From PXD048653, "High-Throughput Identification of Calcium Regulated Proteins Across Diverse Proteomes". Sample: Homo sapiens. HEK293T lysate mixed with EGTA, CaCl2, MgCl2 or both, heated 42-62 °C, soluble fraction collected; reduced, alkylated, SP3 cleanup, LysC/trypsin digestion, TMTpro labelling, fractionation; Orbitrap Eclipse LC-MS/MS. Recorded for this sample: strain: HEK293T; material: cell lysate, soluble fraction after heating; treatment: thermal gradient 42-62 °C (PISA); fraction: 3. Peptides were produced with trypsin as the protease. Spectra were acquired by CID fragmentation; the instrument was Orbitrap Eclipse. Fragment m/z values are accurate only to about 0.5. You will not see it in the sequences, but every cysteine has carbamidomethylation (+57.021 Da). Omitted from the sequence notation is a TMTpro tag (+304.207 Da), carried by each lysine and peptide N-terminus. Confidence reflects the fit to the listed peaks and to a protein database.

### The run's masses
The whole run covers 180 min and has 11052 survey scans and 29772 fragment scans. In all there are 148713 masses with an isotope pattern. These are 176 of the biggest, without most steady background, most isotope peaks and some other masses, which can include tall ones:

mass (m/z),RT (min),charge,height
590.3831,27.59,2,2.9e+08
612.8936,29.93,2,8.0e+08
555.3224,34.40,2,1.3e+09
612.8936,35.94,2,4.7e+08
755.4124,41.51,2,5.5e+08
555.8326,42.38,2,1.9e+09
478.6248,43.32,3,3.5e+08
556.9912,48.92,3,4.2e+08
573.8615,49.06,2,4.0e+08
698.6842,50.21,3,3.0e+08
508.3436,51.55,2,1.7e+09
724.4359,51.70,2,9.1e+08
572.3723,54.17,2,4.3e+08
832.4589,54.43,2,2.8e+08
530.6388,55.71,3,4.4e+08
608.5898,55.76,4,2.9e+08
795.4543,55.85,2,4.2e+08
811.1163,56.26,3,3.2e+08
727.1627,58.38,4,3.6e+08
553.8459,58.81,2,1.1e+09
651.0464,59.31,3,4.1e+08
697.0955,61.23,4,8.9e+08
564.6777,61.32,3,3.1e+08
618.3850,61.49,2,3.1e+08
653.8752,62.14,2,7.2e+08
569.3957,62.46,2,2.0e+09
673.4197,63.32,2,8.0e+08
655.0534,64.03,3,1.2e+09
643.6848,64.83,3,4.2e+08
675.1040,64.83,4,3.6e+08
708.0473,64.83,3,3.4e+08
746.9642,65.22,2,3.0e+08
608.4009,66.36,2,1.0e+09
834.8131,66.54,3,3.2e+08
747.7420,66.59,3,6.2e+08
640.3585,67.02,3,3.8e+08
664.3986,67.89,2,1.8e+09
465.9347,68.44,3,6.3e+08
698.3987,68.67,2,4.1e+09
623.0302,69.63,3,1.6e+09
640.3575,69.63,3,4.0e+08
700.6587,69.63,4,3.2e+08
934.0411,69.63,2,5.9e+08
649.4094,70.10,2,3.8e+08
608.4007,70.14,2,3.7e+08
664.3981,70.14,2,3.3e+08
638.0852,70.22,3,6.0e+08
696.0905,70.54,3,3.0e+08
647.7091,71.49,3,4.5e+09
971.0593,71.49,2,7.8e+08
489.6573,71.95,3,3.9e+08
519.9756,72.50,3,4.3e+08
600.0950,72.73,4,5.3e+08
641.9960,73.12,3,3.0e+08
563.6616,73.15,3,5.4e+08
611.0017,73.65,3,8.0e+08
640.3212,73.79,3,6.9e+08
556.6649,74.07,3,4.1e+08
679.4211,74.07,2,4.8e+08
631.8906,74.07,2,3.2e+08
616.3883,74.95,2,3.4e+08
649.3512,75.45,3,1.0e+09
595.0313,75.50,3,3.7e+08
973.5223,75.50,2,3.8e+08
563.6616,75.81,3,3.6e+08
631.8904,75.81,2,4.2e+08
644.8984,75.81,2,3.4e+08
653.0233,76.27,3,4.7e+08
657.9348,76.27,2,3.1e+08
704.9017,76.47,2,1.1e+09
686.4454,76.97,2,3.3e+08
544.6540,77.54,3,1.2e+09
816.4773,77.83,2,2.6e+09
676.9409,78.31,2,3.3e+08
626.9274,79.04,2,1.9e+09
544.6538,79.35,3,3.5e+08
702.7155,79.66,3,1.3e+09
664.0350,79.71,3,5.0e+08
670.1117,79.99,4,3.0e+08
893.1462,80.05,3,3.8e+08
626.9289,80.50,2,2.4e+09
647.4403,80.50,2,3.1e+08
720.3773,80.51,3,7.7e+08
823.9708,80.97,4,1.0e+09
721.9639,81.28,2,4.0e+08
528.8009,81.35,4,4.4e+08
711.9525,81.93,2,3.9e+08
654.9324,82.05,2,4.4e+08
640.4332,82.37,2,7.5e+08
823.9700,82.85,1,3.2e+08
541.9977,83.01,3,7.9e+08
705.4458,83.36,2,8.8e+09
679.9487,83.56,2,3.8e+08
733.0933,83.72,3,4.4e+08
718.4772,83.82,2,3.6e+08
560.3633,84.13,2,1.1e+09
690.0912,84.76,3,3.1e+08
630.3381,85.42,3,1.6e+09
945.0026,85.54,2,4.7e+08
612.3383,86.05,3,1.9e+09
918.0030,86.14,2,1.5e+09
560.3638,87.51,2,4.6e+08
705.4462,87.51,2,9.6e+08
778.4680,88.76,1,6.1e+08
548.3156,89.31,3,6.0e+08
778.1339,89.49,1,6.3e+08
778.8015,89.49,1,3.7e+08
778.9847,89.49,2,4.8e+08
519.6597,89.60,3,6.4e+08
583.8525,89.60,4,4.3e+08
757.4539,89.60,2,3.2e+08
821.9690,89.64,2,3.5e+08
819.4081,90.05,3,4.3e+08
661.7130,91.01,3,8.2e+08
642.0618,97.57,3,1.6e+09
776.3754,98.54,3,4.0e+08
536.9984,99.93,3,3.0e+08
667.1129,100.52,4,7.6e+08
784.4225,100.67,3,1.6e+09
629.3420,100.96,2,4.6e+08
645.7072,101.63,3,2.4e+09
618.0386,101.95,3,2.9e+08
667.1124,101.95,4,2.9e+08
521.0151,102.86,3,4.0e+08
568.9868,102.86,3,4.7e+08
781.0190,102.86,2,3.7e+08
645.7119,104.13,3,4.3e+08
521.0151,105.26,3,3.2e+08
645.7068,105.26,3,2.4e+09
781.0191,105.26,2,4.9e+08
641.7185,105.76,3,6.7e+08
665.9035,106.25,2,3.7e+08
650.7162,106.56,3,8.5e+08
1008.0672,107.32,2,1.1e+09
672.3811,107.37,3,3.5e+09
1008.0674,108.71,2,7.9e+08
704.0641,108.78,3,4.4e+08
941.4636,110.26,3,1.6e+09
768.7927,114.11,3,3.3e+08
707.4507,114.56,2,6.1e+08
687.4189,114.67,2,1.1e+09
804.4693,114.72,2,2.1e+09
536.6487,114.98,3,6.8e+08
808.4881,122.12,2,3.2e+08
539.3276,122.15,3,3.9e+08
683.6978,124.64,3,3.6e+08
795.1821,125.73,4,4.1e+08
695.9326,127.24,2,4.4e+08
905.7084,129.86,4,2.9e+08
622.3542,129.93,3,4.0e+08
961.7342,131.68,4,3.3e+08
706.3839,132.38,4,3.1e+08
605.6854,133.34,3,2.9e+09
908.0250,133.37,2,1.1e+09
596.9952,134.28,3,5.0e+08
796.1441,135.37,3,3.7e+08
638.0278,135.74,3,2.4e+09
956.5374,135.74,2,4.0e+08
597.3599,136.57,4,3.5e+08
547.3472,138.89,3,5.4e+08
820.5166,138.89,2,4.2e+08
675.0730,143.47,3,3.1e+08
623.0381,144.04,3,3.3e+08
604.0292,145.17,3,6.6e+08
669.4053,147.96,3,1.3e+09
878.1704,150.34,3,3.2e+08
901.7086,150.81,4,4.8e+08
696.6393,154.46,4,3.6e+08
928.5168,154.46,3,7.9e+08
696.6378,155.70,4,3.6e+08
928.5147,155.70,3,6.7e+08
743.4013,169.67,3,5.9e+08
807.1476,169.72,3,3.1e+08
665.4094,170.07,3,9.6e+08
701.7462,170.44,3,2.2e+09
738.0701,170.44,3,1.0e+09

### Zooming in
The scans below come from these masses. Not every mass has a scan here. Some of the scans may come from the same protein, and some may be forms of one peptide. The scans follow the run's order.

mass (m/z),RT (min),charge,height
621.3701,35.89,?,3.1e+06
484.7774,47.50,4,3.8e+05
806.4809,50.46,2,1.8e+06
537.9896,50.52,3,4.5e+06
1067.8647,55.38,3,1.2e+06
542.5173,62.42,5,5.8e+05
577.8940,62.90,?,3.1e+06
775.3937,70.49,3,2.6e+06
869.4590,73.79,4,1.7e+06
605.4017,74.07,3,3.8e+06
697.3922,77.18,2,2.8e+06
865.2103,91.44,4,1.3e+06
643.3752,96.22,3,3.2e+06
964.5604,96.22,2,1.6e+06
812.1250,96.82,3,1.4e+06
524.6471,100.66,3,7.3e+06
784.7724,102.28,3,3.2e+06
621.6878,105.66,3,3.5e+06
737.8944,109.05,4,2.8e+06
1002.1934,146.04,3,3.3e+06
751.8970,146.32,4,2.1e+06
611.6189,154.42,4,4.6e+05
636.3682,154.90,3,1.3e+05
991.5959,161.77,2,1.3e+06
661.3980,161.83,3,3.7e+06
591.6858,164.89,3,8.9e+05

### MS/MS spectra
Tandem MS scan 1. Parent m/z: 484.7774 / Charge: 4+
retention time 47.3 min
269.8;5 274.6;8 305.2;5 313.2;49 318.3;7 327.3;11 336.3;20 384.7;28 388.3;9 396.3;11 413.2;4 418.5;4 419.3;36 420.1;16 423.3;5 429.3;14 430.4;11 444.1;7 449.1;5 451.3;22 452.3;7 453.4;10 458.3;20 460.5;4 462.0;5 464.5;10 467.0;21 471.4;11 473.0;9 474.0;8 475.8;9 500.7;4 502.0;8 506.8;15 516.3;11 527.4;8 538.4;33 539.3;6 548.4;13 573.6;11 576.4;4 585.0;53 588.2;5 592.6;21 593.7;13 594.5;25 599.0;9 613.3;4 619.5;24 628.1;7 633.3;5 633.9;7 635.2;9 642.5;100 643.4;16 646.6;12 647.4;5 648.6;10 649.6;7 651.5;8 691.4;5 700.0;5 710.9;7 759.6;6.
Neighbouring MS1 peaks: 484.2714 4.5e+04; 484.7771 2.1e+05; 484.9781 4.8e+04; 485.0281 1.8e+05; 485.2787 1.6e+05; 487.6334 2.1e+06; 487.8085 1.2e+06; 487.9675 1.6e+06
Proposed sequence: SRSHGIFPDPSK, probability 95%
From: Protein piccolo (PCLO, Q9Y6V0)
Annotation:
- y1+, 451.3
- y1+ iso1, 452.3
- y2+, 538.4
- y2+ iso1, 539.3
- b2+, 548.4
- b8-H2O++, 585.0
- b3+ or y3+, 635.2
- b9-H2O++ or y9-H2O++, 642.5
- y9++ or b9++, 651.5
- b10++, 700.0

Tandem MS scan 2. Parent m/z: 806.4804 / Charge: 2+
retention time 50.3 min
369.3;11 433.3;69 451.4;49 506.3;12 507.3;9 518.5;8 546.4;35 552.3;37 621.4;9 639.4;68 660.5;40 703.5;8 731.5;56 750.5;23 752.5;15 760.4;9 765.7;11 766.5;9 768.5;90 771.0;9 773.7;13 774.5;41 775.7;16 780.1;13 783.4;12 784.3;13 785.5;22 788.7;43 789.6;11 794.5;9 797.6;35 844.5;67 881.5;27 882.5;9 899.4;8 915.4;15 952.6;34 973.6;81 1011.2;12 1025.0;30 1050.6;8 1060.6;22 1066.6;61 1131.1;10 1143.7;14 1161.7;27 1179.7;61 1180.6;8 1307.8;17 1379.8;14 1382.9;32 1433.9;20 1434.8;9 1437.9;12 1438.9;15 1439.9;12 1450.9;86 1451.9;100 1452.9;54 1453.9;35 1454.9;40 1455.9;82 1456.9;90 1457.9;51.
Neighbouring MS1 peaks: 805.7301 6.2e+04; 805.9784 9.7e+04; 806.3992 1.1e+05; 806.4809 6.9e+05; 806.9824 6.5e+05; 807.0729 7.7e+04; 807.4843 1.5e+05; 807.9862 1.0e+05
Proposed sequence: QLNAIESTK, probability 99%
From: PHD finger protein 3 (PHF3, Q92576)
Annotation:
- b1+, 433.3
- y1+, 451.4
- a2+, 518.5
- b2+, 546.4
- y2+, 552.3
- y3-H2O+, 621.4
- y3+, 639.4
- b3+, 660.5
- a4+, 703.5
- b4+, 731.5
- y4-H2O+, 750.5
- y4+, 768.5
- p-H2O++, 797.6
- b5+, 844.5
- y5+, 881.5
- y5+ iso1, 882.5
- y6+, 952.6
- b6+, 973.6
- b7+, 1060.6
- y7+, 1066.6
- b8-H2O+, 1143.7
- b8+, 1161.7
- y8+, 1179.7
- y8+ iso1, 1180.6

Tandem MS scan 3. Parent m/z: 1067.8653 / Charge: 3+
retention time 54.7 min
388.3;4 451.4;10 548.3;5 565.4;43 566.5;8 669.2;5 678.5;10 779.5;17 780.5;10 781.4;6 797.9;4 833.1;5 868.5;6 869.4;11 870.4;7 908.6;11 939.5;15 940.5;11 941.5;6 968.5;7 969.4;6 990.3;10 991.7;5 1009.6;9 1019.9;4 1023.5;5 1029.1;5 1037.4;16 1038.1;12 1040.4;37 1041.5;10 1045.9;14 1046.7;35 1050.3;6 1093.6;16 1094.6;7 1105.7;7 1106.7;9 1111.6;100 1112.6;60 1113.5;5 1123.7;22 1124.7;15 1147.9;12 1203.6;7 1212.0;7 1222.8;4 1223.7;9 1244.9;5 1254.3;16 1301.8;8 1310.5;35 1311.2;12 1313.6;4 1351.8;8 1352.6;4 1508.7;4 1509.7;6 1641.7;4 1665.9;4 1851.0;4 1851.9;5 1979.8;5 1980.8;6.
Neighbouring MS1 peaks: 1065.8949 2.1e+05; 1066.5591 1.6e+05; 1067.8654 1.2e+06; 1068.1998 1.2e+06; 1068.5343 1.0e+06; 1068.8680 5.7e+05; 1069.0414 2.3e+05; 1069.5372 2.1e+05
Proposed sequence: SCTQSATAPQQEADAEVNTETLNK, probability 99%
From: MYND-type zinc finger-containing chromatin reader ZMYND8 (ZMYND8, Q9ULU4)
Annotation:
- y1+, 451.4
- y2-NH3+, 548.3
- y2+, 565.4
- y2+ iso1, 566.5
- y3+, 678.5
- y4+, 779.5
- y4+ iso1, 780.5
- b13++, 833.1
- b5+, 868.5
- y13++, 869.4
- y5+, 908.6
- b6+, 939.5
- b6+ iso1, 940.5
- b16++, 990.3
- y6-H2O+, 991.7
- y6+, 1009.6
- b7-NH3+, 1023.5
- y16-H2O++ or y16-NH3++, 1037.4
- b17++ or b7+, 1040.4
- y16++, 1045.9
- b8-H2O+, 1093.6
- y7-H2O+, 1105.7
- y7-NH3+, 1106.7
- b8+, 1111.6
- b8+ iso1, 1112.6
- y7+, 1123.7
- y7+ iso1, 1124.7
- b19++, 1147.9
- y8+, 1222.8
- b22-H2O++, 1310.5
- y9+, 1351.8
- y9+ iso1, 1352.6
- b15+, 1851.0
- b15+ iso1, 1851.9
- b16+, 1979.8
- b16+ iso1, 1980.8

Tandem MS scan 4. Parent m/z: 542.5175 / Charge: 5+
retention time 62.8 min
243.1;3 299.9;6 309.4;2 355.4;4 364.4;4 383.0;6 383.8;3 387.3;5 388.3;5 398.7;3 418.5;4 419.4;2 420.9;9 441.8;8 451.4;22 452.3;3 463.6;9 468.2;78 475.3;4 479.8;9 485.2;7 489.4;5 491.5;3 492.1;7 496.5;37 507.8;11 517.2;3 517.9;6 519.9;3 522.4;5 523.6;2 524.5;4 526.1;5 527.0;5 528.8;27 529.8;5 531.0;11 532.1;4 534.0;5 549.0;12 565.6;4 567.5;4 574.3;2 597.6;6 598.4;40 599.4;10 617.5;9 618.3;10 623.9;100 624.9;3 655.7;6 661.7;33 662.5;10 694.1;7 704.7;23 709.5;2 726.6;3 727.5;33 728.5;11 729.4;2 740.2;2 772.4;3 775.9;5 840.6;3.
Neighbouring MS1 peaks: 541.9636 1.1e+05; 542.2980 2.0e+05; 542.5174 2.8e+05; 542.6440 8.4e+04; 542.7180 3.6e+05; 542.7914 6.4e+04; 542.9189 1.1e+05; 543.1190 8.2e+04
Proposed sequence: KDEDPENKIEFK, probability 99%
From: Protein Red (IK, Q13123)
Annotation:
- y4++, 420.9
- y1+, 451.4
- y1+ iso1, 452.3
- b4++, 549.0
- y2+, 598.4
- y2+ iso1, 599.4
- b8+++, 623.9
- b9+++ or b6++, 661.7
- y6++, 694.1
- b10+++, 704.7
- y3+, 727.5
- y3+ iso1, 728.5
- y4+, 840.6

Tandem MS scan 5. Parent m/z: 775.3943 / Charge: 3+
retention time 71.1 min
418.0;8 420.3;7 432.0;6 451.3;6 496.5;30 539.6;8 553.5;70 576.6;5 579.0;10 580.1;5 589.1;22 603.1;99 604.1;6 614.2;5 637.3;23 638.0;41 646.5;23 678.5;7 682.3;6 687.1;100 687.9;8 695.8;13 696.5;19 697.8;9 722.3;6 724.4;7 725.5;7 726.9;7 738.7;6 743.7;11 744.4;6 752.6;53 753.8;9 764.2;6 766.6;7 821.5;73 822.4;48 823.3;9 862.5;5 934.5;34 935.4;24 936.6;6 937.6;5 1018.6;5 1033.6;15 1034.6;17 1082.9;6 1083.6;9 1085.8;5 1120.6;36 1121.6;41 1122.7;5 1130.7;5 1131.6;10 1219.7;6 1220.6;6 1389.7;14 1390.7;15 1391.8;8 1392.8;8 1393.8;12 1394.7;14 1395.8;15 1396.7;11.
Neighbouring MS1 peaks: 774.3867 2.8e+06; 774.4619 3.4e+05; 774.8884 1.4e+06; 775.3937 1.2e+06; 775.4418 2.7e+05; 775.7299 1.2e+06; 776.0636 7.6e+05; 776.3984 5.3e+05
Proposed sequence: IGYSHENVSVIPNCQFR, probability 99%
From: Actin-related protein 6 (ACTR6, Q9GZN1)
Annotation:
- b5++, 432.0
- b6++, 496.5
- b7++, 553.5
- b8++, 603.1
- b9-H2O++, 637.3
- b9++, 646.5
- b10-H2O++, 687.1
- b10++, 695.8
- y5+, 724.4
- b4+, 725.5
- b11-H2O++, 743.7
- b11++, 752.6
- y6+, 821.5
- y6+ iso1, 822.4
- b5+, 862.5
- y7+, 934.5
- y7+ iso1, 935.4
- y8+, 1033.6
- y9+, 1120.6
- y10+, 1219.7
- y10+ iso1, 1220.6
- b10+, 1390.7
- b10+ iso1, 1391.8

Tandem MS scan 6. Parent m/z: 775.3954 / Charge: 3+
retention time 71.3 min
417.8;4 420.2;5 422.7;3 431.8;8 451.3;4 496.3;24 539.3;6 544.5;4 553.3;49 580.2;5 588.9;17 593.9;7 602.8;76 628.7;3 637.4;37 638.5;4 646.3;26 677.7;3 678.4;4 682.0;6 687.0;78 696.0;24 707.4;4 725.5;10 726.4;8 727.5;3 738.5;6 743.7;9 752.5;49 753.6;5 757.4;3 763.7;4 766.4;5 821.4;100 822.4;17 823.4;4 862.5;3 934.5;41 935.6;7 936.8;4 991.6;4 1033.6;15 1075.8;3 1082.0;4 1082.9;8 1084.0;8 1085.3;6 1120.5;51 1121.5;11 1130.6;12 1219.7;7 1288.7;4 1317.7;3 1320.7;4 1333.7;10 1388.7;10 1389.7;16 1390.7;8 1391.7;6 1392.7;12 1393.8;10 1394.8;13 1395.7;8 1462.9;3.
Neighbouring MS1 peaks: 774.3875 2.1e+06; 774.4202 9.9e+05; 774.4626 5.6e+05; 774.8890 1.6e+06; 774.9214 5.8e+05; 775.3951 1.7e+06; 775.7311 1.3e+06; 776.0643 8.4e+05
The same precursor as scan 5 and at about the same time. Recurring here: scan 5's b9++, b10++, b11++, y6+, y7+, y8+, y9+ and y10+.
Proposed sequence: IGYSHENVSVIPNCQFR, probability 99%
From: Actin-related protein 6 (ACTR6, Q9GZN1)
Annotation:
- b5++, 431.8
- b6++, 496.3
- b7++, 553.3
- b8-H2O++, 593.9
- b8++, 602.8
- b9-H2O++, 637.4
- b9++, 646.3
- b10-H2O++, 687.0
- b10++, 696.0
- b4+, 725.5
- b11-H2O++, 743.7
- b11++, 752.5
- y6+, 821.4
- y6+ iso1, 822.4
- b5+, 862.5
- y7+, 934.5
- y7+ iso1, 935.6
- b6+, 991.6
- y8+, 1033.6
- b16++, 1075.8
- y9+, 1120.5
- y9+ iso1, 1121.5
- y10+, 1219.7
- y11+, 1333.7
- y12+, 1462.9

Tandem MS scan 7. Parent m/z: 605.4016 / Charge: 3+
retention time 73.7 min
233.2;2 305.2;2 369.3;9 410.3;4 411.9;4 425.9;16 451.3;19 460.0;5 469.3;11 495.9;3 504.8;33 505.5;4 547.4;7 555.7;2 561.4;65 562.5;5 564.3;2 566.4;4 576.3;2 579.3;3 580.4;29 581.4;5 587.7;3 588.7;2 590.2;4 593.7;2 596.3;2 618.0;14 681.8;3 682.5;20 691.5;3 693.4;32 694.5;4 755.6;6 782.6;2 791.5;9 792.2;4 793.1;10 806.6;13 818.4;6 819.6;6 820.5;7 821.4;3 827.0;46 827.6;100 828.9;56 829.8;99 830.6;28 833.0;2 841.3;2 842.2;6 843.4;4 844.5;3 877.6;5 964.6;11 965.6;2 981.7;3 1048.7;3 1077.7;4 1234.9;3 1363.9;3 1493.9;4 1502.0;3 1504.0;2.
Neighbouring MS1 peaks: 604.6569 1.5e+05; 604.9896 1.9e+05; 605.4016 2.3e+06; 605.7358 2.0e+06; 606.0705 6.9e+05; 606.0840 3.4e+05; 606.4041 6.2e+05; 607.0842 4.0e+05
Proposed sequence: KISAIIEK, probability 99%
From: Protein Red (IK, Q13123)
Annotation:
- b1++, 369.3
- b2++, 425.9
- y1+, 451.3
- b3++, 469.3
- b4-H2O++, 495.9
- b4++, 504.8
- b5++, 561.4
- y2+, 580.4
- y2+ iso1, 581.4
- b6++, 618.0
- b7++, 682.5
- y3+, 693.4
- y3+ iso1, 694.5
- y4+, 806.6
- y5+, 877.6
- y6+, 964.6
- y6+ iso1, 965.6
- y7+, 1077.7
- b6+, 1234.9
- b7+, 1363.9

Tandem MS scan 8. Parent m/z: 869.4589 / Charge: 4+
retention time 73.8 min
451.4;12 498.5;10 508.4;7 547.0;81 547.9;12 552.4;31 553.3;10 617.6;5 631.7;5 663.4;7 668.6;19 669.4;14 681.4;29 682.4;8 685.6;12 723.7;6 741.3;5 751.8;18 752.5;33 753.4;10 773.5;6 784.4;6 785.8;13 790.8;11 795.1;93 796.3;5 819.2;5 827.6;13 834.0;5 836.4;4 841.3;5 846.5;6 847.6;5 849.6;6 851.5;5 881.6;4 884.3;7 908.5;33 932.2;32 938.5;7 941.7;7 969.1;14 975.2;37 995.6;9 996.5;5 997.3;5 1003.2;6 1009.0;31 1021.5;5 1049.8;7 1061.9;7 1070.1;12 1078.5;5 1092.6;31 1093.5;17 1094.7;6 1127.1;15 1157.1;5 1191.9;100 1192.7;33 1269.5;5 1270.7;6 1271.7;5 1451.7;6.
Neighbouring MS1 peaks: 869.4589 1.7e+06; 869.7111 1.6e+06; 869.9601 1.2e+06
Proposed sequence: RLGQHVVGM[Oxidation]APLSVGSLDDEPGGEAETK isolated at M+1, probability 98%
From: Elongation factor Ts, mitochondrial (TSFM, P43897)
Annotation:
- y1+, 451.4
- b6++ or y7++, 498.5
- y8++, 547.0
- y2+, 552.4
- y2+ iso1, 553.3
- y3-H2O+, 663.4
- y3+, 681.4
- y3+ iso1, 682.4
- b10++, 685.6
- b19+++, 751.8
- y4+, 752.5
- y4+ iso1, 753.4
- b12++, 790.8
- b20+++, 795.1
- b13++, 834.0
- y5+, 881.6
- b24+++, 908.5
- b25+++, 932.2
- y6+, 938.5
- b26+++, 975.2
- y7+, 995.6
- y7+ iso1, 996.5
- b27+++, 1009.0
- y8+, 1092.6
- y8+ iso1, 1093.5
- b19++, 1127.1
- b20++, 1191.9
- a9+, 1270.7
- y11+, 1451.7

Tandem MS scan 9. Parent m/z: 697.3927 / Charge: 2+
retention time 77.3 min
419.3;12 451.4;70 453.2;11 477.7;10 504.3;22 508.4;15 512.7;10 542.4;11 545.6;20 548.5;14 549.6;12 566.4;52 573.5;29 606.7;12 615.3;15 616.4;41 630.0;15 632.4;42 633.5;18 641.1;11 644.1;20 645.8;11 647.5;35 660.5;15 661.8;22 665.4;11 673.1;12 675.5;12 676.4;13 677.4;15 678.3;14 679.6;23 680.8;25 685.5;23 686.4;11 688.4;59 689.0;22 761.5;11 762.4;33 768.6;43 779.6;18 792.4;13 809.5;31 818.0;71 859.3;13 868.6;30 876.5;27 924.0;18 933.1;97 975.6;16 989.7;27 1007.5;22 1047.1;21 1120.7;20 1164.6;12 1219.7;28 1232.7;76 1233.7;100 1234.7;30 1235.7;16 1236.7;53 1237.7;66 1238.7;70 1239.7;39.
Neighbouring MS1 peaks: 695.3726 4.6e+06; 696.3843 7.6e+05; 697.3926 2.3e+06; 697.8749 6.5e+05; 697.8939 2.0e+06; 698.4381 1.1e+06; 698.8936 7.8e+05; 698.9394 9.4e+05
Proposed sequence: NTLENMLVR, probability 99%
From: Zinc finger MYM-type protein 2 (ZMYM2, Q9UBW7)
Annotation:
- b1+, 419.3
- b3-H2O+ or y5-NH3+, 615.3
- b3-NH3+, 616.4
- y5+, 632.4
- p-H2O++, 688.4
- y6+, 761.5
- b4+, 762.4
- b5+, 876.5
- y8+, 975.6
- b6+, 1007.5
- b7+, 1120.7
- b8+, 1219.7

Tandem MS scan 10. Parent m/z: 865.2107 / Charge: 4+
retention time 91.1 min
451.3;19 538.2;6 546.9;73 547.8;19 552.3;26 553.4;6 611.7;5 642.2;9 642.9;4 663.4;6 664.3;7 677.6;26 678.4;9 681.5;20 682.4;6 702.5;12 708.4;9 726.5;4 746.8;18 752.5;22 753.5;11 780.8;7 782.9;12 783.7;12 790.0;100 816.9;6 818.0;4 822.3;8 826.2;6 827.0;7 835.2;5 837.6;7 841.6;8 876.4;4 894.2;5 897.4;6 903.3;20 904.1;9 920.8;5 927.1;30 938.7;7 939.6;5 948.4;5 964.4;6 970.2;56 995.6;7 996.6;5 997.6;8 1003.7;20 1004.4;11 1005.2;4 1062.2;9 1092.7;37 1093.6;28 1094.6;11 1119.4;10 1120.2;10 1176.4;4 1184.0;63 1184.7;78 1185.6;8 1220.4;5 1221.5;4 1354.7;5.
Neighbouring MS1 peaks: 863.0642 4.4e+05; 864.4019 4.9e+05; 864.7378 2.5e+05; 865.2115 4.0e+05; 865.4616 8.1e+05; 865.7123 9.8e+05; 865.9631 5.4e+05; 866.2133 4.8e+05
Proposed sequence: RLGQHVVGMAPLSVGSLDDEPGGEAETK, probability 99%
From: Elongation factor Ts, mitochondrial (TSFM, P43897)
Annotation:
- y1+, 451.3
- y8++, 546.9
- y2+, 552.3
- y2+ iso1, 553.4
- b9++, 642.2
- y3-H2O+, 663.4
- b10++, 677.6
- y3+, 681.5
- y3+ iso1, 682.4
- b18+++, 708.4
- y4+, 752.5
- y4+ iso1, 753.5
- y12++ or b12++, 782.9
- b17++ or y17++, 1004.4
- y8+, 1092.7
- y8+ iso1, 1093.6
- b19++, 1119.4
- b20++, 1184.0

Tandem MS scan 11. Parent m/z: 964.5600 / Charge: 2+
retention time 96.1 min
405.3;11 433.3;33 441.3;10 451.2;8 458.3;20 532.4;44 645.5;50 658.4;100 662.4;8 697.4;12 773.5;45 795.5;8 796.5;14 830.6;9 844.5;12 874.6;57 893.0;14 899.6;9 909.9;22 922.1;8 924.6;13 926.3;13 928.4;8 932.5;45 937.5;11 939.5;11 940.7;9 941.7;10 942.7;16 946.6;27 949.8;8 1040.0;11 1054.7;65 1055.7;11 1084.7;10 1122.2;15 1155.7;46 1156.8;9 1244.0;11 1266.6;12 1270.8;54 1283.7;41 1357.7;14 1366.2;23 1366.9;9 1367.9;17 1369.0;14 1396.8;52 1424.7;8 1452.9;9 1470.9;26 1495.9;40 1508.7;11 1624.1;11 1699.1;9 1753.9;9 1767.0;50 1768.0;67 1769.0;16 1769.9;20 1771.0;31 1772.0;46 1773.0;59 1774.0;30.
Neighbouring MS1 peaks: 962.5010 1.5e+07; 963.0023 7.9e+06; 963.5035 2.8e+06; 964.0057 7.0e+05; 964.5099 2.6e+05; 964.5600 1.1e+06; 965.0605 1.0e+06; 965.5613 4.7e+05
Proposed sequence: QVIQTPLADSLPVSR, probability 99%
From: Myotubularin-related protein 5 (SBF1, O95248)
Annotation:
- a1+, 405.3
- b1+, 433.3
- y4-NH3+, 441.3
- y4+, 458.3
- b2+, 532.4
- b3+, 645.5
- y6+, 658.4
- b4+ or y7+, 773.5
- y8+, 844.5
- b5+, 874.6
- y9-H2O+, 939.5
- y10+, 1054.7
- y10+ iso1, 1055.7
- b7+, 1084.7
- y11+, 1155.7
- y11+ iso1, 1156.8
- y12-NH3+, 1266.6
- b9+, 1270.8
- y12+, 1283.7
- b10+, 1357.7
- y13+, 1396.8
- b11-H2O+, 1452.9
- b11+, 1470.9
- y14+, 1495.9
- b14+, 1753.9

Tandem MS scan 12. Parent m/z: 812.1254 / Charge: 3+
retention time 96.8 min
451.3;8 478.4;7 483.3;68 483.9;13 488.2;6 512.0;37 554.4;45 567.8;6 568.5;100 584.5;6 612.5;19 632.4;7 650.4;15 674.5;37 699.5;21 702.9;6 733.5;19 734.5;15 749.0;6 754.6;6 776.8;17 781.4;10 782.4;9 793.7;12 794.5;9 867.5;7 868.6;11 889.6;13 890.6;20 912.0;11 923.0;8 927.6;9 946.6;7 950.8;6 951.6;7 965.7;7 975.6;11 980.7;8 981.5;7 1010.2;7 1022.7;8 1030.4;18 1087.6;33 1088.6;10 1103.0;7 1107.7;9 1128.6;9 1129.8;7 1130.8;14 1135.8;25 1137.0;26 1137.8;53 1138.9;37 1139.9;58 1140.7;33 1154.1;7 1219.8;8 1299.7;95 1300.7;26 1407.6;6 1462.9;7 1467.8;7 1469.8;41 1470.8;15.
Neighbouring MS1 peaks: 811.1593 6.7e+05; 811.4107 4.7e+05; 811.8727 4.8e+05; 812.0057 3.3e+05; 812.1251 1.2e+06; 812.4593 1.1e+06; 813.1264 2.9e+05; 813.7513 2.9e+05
Proposed sequence: KLDGIPDCDISPVQIR, probability 99%
From: Protein MIS12 homolog (MIS12, Q9H081)
Annotation:
- b3++, 483.3
- b4++, 512.0
- b5++, 568.5
- y5+, 612.5
- y11++, 650.4
- b7++, 674.5
- y6+, 699.5
- b8++, 754.6
- b10++, 868.6
- b11++, 912.0
- y8+, 927.6
- b12-H2O++, 951.6
- b3+, 965.7
- b13++, 1010.2
- b4+, 1022.7
- y9+, 1087.6
- y9+ iso1, 1088.6
- b15++, 1130.8
- b5+, 1135.8
- y11+, 1299.7
- y11+ iso1, 1300.7
- y13+, 1469.8
- y13+ iso1, 1470.8

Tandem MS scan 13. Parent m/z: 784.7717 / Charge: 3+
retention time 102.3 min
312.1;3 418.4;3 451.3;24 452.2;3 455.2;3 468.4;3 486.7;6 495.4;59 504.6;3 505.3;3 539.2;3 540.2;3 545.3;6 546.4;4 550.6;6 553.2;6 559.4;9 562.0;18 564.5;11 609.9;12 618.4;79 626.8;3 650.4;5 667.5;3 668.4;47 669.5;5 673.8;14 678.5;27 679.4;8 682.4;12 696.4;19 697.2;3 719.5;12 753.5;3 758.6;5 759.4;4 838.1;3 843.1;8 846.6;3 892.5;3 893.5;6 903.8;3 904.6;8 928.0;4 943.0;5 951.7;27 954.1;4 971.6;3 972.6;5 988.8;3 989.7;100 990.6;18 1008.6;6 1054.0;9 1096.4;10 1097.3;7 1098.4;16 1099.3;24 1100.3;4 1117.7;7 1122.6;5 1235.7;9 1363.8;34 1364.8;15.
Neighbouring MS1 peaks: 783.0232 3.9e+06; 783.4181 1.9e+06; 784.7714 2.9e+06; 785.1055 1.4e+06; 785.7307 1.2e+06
Proposed sequence: LSYPQDNLQPDVNLK, probability 99%
From: Flap endonuclease GEN homolog 1 (GEN1, Q17RS7)
Annotation:
- b1+, 418.4
- y1+, 451.3
- y1+ iso1, 452.2
- y6++, 495.4
- b2+, 505.3
- y7++, 559.4
- b7++, 562.0
- y2+, 564.5
- b8++, 618.4
- b3-H2O+, 650.4
- b3+, 668.4
- b3+ iso1, 669.5
- b9-H2O++ or b9-NH3++, 673.8
- y3+, 678.5
- y3+ iso1, 679.4
- b9++, 682.4
- b12++, 838.1
- y12++, 843.1
- y5+, 892.5
- b5+, 893.5
- b14++, 951.7
- y6-H2O+, 971.6
- y6-NH3+, 972.6
- y6+, 989.7
- y6+ iso1, 990.6
- b6+, 1008.6
- y7+, 1117.7
- b7+, 1122.6
- b8+, 1235.7
- b9+, 1363.8
- b9+ iso1, 1364.8

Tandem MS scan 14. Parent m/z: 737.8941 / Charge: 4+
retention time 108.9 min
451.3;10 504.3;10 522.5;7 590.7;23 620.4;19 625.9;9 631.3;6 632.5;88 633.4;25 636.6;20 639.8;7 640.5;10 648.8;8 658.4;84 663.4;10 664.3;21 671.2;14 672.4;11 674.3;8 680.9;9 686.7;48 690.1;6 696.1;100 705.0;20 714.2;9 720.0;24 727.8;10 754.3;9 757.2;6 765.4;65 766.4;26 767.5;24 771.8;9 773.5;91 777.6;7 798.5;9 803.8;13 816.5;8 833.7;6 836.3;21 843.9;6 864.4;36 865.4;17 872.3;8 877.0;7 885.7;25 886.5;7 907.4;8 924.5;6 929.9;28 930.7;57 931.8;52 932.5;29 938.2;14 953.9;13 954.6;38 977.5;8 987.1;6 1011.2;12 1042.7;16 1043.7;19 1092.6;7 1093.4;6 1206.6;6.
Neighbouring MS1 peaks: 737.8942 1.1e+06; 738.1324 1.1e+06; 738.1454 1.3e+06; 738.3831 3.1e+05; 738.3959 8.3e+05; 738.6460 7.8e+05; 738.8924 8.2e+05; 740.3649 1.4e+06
Proposed sequence: IVDPSLIHVEVVHDNLVTCGNSAR, probability 99%
From: Lysine-specific demethylase 3A (KDM3A, Q9Y4C1)
Annotation:
- y5+, 504.3
- y16+++ or b8++, 590.7
- b3+, 632.5
- b3+ iso1, 633.4
- y17+++, 636.6
- b15+++, 658.4
- y12-H2O++, 663.4
- y6+, 664.3
- b16+++, 696.1
- b11++, 754.3
- y7+, 765.4
- y7+ iso1, 766.4
- y14++, 771.8
- y21+++, 773.5
- b5-H2O+, 798.5
- b12++, 803.8
- b5+, 816.5
- y15++, 836.3
- y8+, 864.4
- y8+ iso1, 865.4
- b13++, 872.3
- y16++, 885.7
- b14++, 929.9
- y17++, 953.9
- y9+, 977.5
- b7+, 1042.7
- b17++, 1092.6
- y11+, 1206.6

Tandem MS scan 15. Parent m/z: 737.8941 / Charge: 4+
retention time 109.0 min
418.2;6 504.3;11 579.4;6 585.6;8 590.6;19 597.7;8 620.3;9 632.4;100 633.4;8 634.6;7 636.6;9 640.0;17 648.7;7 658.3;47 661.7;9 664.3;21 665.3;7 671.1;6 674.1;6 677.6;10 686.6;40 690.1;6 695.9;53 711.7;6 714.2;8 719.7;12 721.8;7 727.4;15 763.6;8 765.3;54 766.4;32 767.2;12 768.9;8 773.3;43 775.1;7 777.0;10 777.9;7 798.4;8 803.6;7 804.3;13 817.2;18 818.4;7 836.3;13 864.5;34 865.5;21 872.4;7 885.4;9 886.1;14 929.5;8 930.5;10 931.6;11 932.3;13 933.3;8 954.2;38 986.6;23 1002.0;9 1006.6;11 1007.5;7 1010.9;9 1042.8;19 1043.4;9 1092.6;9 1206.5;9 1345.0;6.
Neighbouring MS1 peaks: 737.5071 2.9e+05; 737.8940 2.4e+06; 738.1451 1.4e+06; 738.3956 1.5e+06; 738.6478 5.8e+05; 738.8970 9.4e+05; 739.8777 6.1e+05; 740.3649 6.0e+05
Same precursor as scan 14 and at about the same time. Recurring here: scan 14's y7+, y8+, y11+, y15++, y16++, y17++, y17+++ and y21+++.
Proposed sequence: IVDPSLIHVEVVHDNLVTCGNSAR, probability 99%
From: Lysine-specific demethylase 3A (KDM3A, Q9Y4C1)
Annotation:
- b1+, 418.2
- y5+, 504.3
- b8++, 590.6
- b14+++, 620.3
- b3+, 632.4
- b3+ iso1, 633.4
- y17+++, 636.6
- b9++, 640.0
- b15+++, 658.3
- y6+, 664.3
- y6+ iso1, 665.3
- b16+++, 695.9
- y13++, 721.8
- y7+, 765.3
- y7+ iso1, 766.4
- y21+++, 773.3
- b5-H2O+, 798.4
- b12++, 803.6
- y15++, 836.3
- y8+, 864.5
- y8+ iso1, 865.5
- y16++, 885.4
- y17++, 954.2
- b15++, 986.6
- y18++, 1010.9
- b16++, 1043.4
- b17++, 1092.6
- y11+, 1206.5

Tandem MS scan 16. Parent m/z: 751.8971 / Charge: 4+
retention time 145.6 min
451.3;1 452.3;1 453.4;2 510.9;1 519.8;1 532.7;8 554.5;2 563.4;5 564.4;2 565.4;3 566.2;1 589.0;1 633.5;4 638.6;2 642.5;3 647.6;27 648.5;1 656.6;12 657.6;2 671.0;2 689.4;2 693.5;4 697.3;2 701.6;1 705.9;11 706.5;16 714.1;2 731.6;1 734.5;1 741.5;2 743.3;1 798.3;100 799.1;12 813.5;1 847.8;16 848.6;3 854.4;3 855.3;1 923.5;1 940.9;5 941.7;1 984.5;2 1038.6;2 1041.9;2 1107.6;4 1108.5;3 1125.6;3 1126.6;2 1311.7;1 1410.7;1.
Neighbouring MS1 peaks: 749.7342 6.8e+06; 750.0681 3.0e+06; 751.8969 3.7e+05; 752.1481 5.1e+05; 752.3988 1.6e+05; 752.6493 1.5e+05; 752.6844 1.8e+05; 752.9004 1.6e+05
Proposed sequence: FLQTEDSWVPASPDTGLDPLTVRR, probability 90%
From: Ribonuclease P protein subunit p25-like protein (RPP25L, Q8N5L8)
Annotation:
- y15+++, 532.7
- b7++, 563.4
- b2+, 565.4
- b8-H2O++, 647.6
- y18+++ or b8++, 656.6
- b3+, 693.5
- b9++ or y13-NH3++, 705.9
- y13++, 714.1
- y6+, 741.5
- y15++, 798.3
- y16++, 847.8
- y17++, 940.9
- y19++, 1041.9
- b7-H2O+, 1107.6
- b7+, 1125.6
- b7+ iso1, 1126.6

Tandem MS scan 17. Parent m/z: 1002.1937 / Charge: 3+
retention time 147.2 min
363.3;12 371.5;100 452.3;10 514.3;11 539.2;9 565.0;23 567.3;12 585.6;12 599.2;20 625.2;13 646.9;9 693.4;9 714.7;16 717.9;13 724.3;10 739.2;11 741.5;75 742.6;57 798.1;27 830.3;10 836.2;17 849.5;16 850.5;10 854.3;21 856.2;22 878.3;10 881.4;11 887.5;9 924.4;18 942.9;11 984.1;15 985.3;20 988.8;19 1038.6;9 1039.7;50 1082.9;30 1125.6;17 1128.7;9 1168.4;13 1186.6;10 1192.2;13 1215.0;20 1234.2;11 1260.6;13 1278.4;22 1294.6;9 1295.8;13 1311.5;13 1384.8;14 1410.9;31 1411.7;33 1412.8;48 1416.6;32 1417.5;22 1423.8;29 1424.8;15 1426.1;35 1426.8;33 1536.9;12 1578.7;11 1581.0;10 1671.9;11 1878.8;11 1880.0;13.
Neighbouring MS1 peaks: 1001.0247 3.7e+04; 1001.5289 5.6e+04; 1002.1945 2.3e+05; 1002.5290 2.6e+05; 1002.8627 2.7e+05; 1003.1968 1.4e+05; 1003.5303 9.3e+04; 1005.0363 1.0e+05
Same neutral mass as scan 16, in a different charge state, but 2 min later. The peaks in common include that scan's b3+, b7+, y6+ and y15++.
Proposed sequence: FLQTEDSWVPASPDTGLDPLTVRR, probability 90%
From: Ribonuclease P protein subunit p25-like protein (RPP25L, Q8N5L8)
Annotation:
- y6++, 371.5
- b1+, 452.3
- y4-NH3+ or y9++, 514.3
- b3+, 693.4
- y6+, 741.5
- y15++, 798.1
- y18++, 984.1
- b6+, 1038.6
- b7+, 1125.6
- b8-NH3+, 1294.6
- b8+, 1311.5
- b9+, 1410.9
- b9+ iso1, 1411.7
- y13+, 1426.8
- b11+, 1578.7

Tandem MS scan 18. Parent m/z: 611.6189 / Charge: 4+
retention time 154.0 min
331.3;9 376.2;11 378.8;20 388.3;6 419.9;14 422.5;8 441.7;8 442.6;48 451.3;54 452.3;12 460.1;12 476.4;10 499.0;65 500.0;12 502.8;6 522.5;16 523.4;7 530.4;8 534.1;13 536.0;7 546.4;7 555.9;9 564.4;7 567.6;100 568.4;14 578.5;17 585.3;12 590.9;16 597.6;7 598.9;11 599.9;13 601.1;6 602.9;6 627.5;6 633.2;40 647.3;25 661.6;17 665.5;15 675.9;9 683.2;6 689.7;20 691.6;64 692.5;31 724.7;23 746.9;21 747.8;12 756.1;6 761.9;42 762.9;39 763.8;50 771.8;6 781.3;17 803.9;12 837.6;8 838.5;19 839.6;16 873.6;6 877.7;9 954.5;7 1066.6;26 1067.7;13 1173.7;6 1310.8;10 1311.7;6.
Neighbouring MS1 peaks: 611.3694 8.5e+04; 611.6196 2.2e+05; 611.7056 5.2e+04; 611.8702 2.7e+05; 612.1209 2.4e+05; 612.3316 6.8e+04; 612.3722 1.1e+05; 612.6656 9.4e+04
Proposed sequence: DTGIFLDLMHLKK, probability 99%
From: X-ray repair cross-complementing protein 6 (XRCC6, P12956)
Annotation:
- y2++, 442.6
- y1+, 451.3
- y1+ iso1, 452.3
- y6+++, 460.1
- b6++, 476.4
- b7++, 534.1
- y8+++, 536.0
- y4++, 567.6
- b3+, 578.5
- y9+++, 585.3
- y5++, 633.2
- y6++, 689.7
- b4+, 691.6
- b4+ iso1, 692.5
- b10++, 724.7
- y7++, 746.9
- b11++, 781.3
- y8++, 803.9
- b5+, 838.5
- b7+, 1066.6
- b7+ iso1, 1067.7
- b9+, 1310.8
- b9+ iso1, 1311.7

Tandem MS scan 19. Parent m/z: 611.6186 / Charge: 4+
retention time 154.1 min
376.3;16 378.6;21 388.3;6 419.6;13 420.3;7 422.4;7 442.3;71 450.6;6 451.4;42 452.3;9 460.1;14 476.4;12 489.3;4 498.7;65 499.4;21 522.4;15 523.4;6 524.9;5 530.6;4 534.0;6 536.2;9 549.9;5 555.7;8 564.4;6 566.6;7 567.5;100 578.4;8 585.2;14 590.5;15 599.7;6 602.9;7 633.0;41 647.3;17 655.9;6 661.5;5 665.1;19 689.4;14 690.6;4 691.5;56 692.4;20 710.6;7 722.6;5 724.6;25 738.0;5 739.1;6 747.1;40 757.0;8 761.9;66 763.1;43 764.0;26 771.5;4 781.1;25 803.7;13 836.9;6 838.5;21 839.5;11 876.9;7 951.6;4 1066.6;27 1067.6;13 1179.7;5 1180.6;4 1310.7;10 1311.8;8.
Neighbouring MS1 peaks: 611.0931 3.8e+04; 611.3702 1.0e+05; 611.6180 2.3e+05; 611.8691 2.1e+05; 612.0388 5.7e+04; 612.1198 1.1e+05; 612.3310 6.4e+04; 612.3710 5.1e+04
The same precursor as scan 18 and at about the same time. Shared peaks include scan 18's y4++, y5++, y6++, y6+++, y7++, y8++, y8+++ and y9+++.
Proposed sequence: DTGIFLDLMHLKK, probability 99%
From: X-ray repair cross-complementing protein 6 (XRCC6, P12956)
Annotation:
- b1+, 420.3
- y2++, 442.3
- y1+, 451.4
- y1+ iso1, 452.3
- y6+++, 460.1
- b6++, 476.4
- y7+++ or y3++, 498.7
- b7-H2O++, 524.9
- b7++, 534.0
- y8+++, 536.2
- y4++, 567.5
- b3+, 578.4
- y9+++, 585.2
- b8++, 590.5
- y5++, 633.0
- b9++, 655.9
- y6++, 689.4
- b4+, 691.5
- b4+ iso1, 692.4
- b10++, 724.6
- y7++, 747.1
- b11++, 781.1
- y8++, 803.7
- b5+, 838.5
- b5+ iso1, 839.5
- b6+, 951.6
- b7+, 1066.6
- b7+ iso1, 1067.6
- b8+, 1179.7
- b8+ iso1, 1180.6
- b9+, 1310.7
- b9+ iso1, 1311.8

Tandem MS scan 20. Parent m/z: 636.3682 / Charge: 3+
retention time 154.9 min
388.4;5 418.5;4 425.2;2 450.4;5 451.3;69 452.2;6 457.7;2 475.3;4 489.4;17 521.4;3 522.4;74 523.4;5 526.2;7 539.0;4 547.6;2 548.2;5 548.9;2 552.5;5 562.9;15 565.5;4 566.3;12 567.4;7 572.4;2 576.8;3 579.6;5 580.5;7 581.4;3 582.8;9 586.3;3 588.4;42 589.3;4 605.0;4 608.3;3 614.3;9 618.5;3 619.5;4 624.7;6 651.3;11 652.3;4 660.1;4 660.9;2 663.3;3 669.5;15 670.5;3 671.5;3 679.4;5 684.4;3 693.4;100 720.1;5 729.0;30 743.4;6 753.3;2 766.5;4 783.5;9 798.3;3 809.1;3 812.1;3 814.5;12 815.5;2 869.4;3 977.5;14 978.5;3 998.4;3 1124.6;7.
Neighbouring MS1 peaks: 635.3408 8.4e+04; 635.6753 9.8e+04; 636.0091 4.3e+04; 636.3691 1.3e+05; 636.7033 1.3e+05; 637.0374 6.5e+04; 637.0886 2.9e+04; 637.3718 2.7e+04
Proposed sequence: LGIPEYFNFAK, probability 99%
From: Acyl-coenzyme A synthetase ACSM3, mitochondrial (ACSM3, Q53FZ2)
Annotation:
- y1+, 451.3
- y1+ iso1, 452.2
- b2+, 475.3
- b6++, 489.4
- y2+, 522.4
- y2+ iso1, 523.4
- b7++, 562.9
- b3+, 588.4
- b3+ iso1, 589.3
- y8-H2O++ or y3-H2O+, 651.3
- y3+, 669.5
- y3+ iso1, 670.5
- b9++, 693.4
- b10++, 729.0
- y4-NH3+, 766.5
- y4+, 783.5
- b5+, 814.5
- b5+ iso1, 815.5
- b6+, 977.5
- b6+ iso1, 978.5
- b7+, 1124.6

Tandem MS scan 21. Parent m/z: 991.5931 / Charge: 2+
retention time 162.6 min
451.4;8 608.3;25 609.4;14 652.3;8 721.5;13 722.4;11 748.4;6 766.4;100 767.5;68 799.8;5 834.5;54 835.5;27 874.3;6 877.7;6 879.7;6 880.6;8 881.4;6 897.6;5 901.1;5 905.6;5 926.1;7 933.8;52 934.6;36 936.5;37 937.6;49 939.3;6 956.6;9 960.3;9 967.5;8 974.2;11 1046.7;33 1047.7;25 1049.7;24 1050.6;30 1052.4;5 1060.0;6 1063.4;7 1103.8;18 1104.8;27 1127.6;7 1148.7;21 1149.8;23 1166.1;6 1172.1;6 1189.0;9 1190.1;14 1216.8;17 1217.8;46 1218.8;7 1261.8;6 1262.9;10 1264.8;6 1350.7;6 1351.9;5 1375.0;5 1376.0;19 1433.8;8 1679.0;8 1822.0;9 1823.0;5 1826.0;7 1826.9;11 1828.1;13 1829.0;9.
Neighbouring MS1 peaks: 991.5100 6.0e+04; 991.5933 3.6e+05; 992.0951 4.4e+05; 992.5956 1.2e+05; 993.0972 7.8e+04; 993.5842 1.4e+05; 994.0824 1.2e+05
Proposed sequence: TSDLIVLGLPW[Dioxidation]K, probability 90%
From: TAR DNA-binding protein 43 (TARDBP, Q13148)
Annotation:
- y1+, 451.4
- b3+, 608.3
- y2-NH3+, 652.3
- b4+, 721.5
- y3-H2O+, 748.4
- y3+, 766.4
- b5+, 834.5
- b5+ iso1, 835.5
- a6+, 905.6
- y5+, 936.5
- b7+, 1046.7
- b7+ iso1, 1047.7
- y6+, 1049.7
- b8+, 1103.8
- y7+, 1148.7
- b9+, 1216.8
- y8+, 1261.8
- y9+, 1375.0

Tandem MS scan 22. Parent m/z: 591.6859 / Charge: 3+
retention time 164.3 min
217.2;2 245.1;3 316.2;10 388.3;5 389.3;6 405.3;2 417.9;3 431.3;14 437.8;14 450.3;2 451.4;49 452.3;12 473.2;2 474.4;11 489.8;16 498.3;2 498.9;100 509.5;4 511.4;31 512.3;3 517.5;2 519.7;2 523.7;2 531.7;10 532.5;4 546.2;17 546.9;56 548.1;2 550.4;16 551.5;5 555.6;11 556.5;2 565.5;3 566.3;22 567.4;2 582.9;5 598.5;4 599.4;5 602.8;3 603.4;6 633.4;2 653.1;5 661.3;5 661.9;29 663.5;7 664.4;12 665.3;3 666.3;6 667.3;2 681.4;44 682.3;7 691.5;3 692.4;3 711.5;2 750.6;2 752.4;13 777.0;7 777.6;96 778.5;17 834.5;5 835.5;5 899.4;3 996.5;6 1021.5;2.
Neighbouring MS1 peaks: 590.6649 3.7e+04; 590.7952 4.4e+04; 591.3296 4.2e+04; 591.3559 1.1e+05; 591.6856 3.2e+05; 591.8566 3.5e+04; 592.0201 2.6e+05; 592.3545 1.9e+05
Proposed sequence: LVFLPFADDK, probability 99%
From: X-ray repair cross-complementing protein 6 (XRCC6, P12956)
Annotation:
- b5++, 437.8
- y5++, 450.3
- y1+, 451.4
- y1+ iso1, 452.3
- y6-H2O++, 489.8
- y6++, 498.9
- b6++, 511.4
- b2+, 517.5
- b7++, 546.9
- y7++, 555.6
- y2+, 566.3
- y2+ iso1, 567.4
- b9++, 661.9
- b3+, 664.4
- b3+ iso1, 665.3
- y3+, 681.4
- y3+ iso1, 682.3
- y4+, 752.4
- b4+, 777.6
- b4+ iso1, 778.5
- y6+, 996.5

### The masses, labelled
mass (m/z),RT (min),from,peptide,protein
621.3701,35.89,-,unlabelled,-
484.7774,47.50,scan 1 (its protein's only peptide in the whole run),SRSHGIFPDPSK,PCLO (rests on one peptide)
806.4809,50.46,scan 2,QLNAIESTK,PHF3
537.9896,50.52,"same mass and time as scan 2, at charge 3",QLNAIESTK,PHF3
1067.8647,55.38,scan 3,SCTQSATAPQQEADAEVNTETLNK,ZMYND8
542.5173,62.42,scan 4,KDEDPENKIEFK,IK
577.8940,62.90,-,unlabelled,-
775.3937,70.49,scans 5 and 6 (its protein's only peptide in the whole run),IGYSHENVSVIPNCQFR,ACTR6 (rests on one peptide)
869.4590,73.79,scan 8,RLGQHVVGM[Oxidation]APLSVGSLDDEPGGEAETK isolated at M+1,TSFM
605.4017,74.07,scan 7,KISAIIEK,IK
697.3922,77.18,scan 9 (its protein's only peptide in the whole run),NTLENMLVR,ZMYM2 (rests on one peptide)
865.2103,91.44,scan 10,RLGQHVVGMAPLSVGSLDDEPGGEAETK,TSFM
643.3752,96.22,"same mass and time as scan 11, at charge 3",QVIQTPLADSLPVSR,SBF1
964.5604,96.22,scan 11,QVIQTPLADSLPVSR,SBF1
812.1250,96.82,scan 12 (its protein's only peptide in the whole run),KLDGIPDCDISPVQIR,MIS12 (rests on one peptide)
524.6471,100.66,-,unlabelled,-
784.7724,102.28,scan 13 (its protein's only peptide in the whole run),LSYPQDNLQPDVNLK,GEN1 (rests on one peptide)
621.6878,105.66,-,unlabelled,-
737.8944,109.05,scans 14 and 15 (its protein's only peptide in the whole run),IVDPSLIHVEVVHDNLVTCGNSAR,KDM3A (rests on one peptide)
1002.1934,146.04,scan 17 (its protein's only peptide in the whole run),FLQTEDSWVPASPDTGLDPLTVRR,RPP25L (rests on one peptide)
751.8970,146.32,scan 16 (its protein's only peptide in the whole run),FLQTEDSWVPASPDTGLDPLTVRR,RPP25L (rests on one peptide)
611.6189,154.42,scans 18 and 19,DTGIFLDLMHLKK,XRCC6
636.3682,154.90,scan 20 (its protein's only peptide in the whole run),LGIPEYFNFAK,ACSM3 (rests on one peptide)
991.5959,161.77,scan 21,TSDLIVLGLPW[Dioxidation]K,TARDBP
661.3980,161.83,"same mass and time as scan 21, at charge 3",TSDLIVLGLPW[Dioxidation]K,TARDBP
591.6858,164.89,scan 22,LVFLPFADDK,XRCC6

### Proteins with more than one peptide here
- Scans 4 and 7: 2 peptides of Protein Red (IK, Q13123). These scans cover residues 198-209 and 534-541 of its 557 residues.
- Scans 18, 19 and 22: 2 peptides of X-ray repair cross-complementing protein 6 (XRCC6, P12956). These scans cover residues 195-207 and 434-443 of its 609 residues.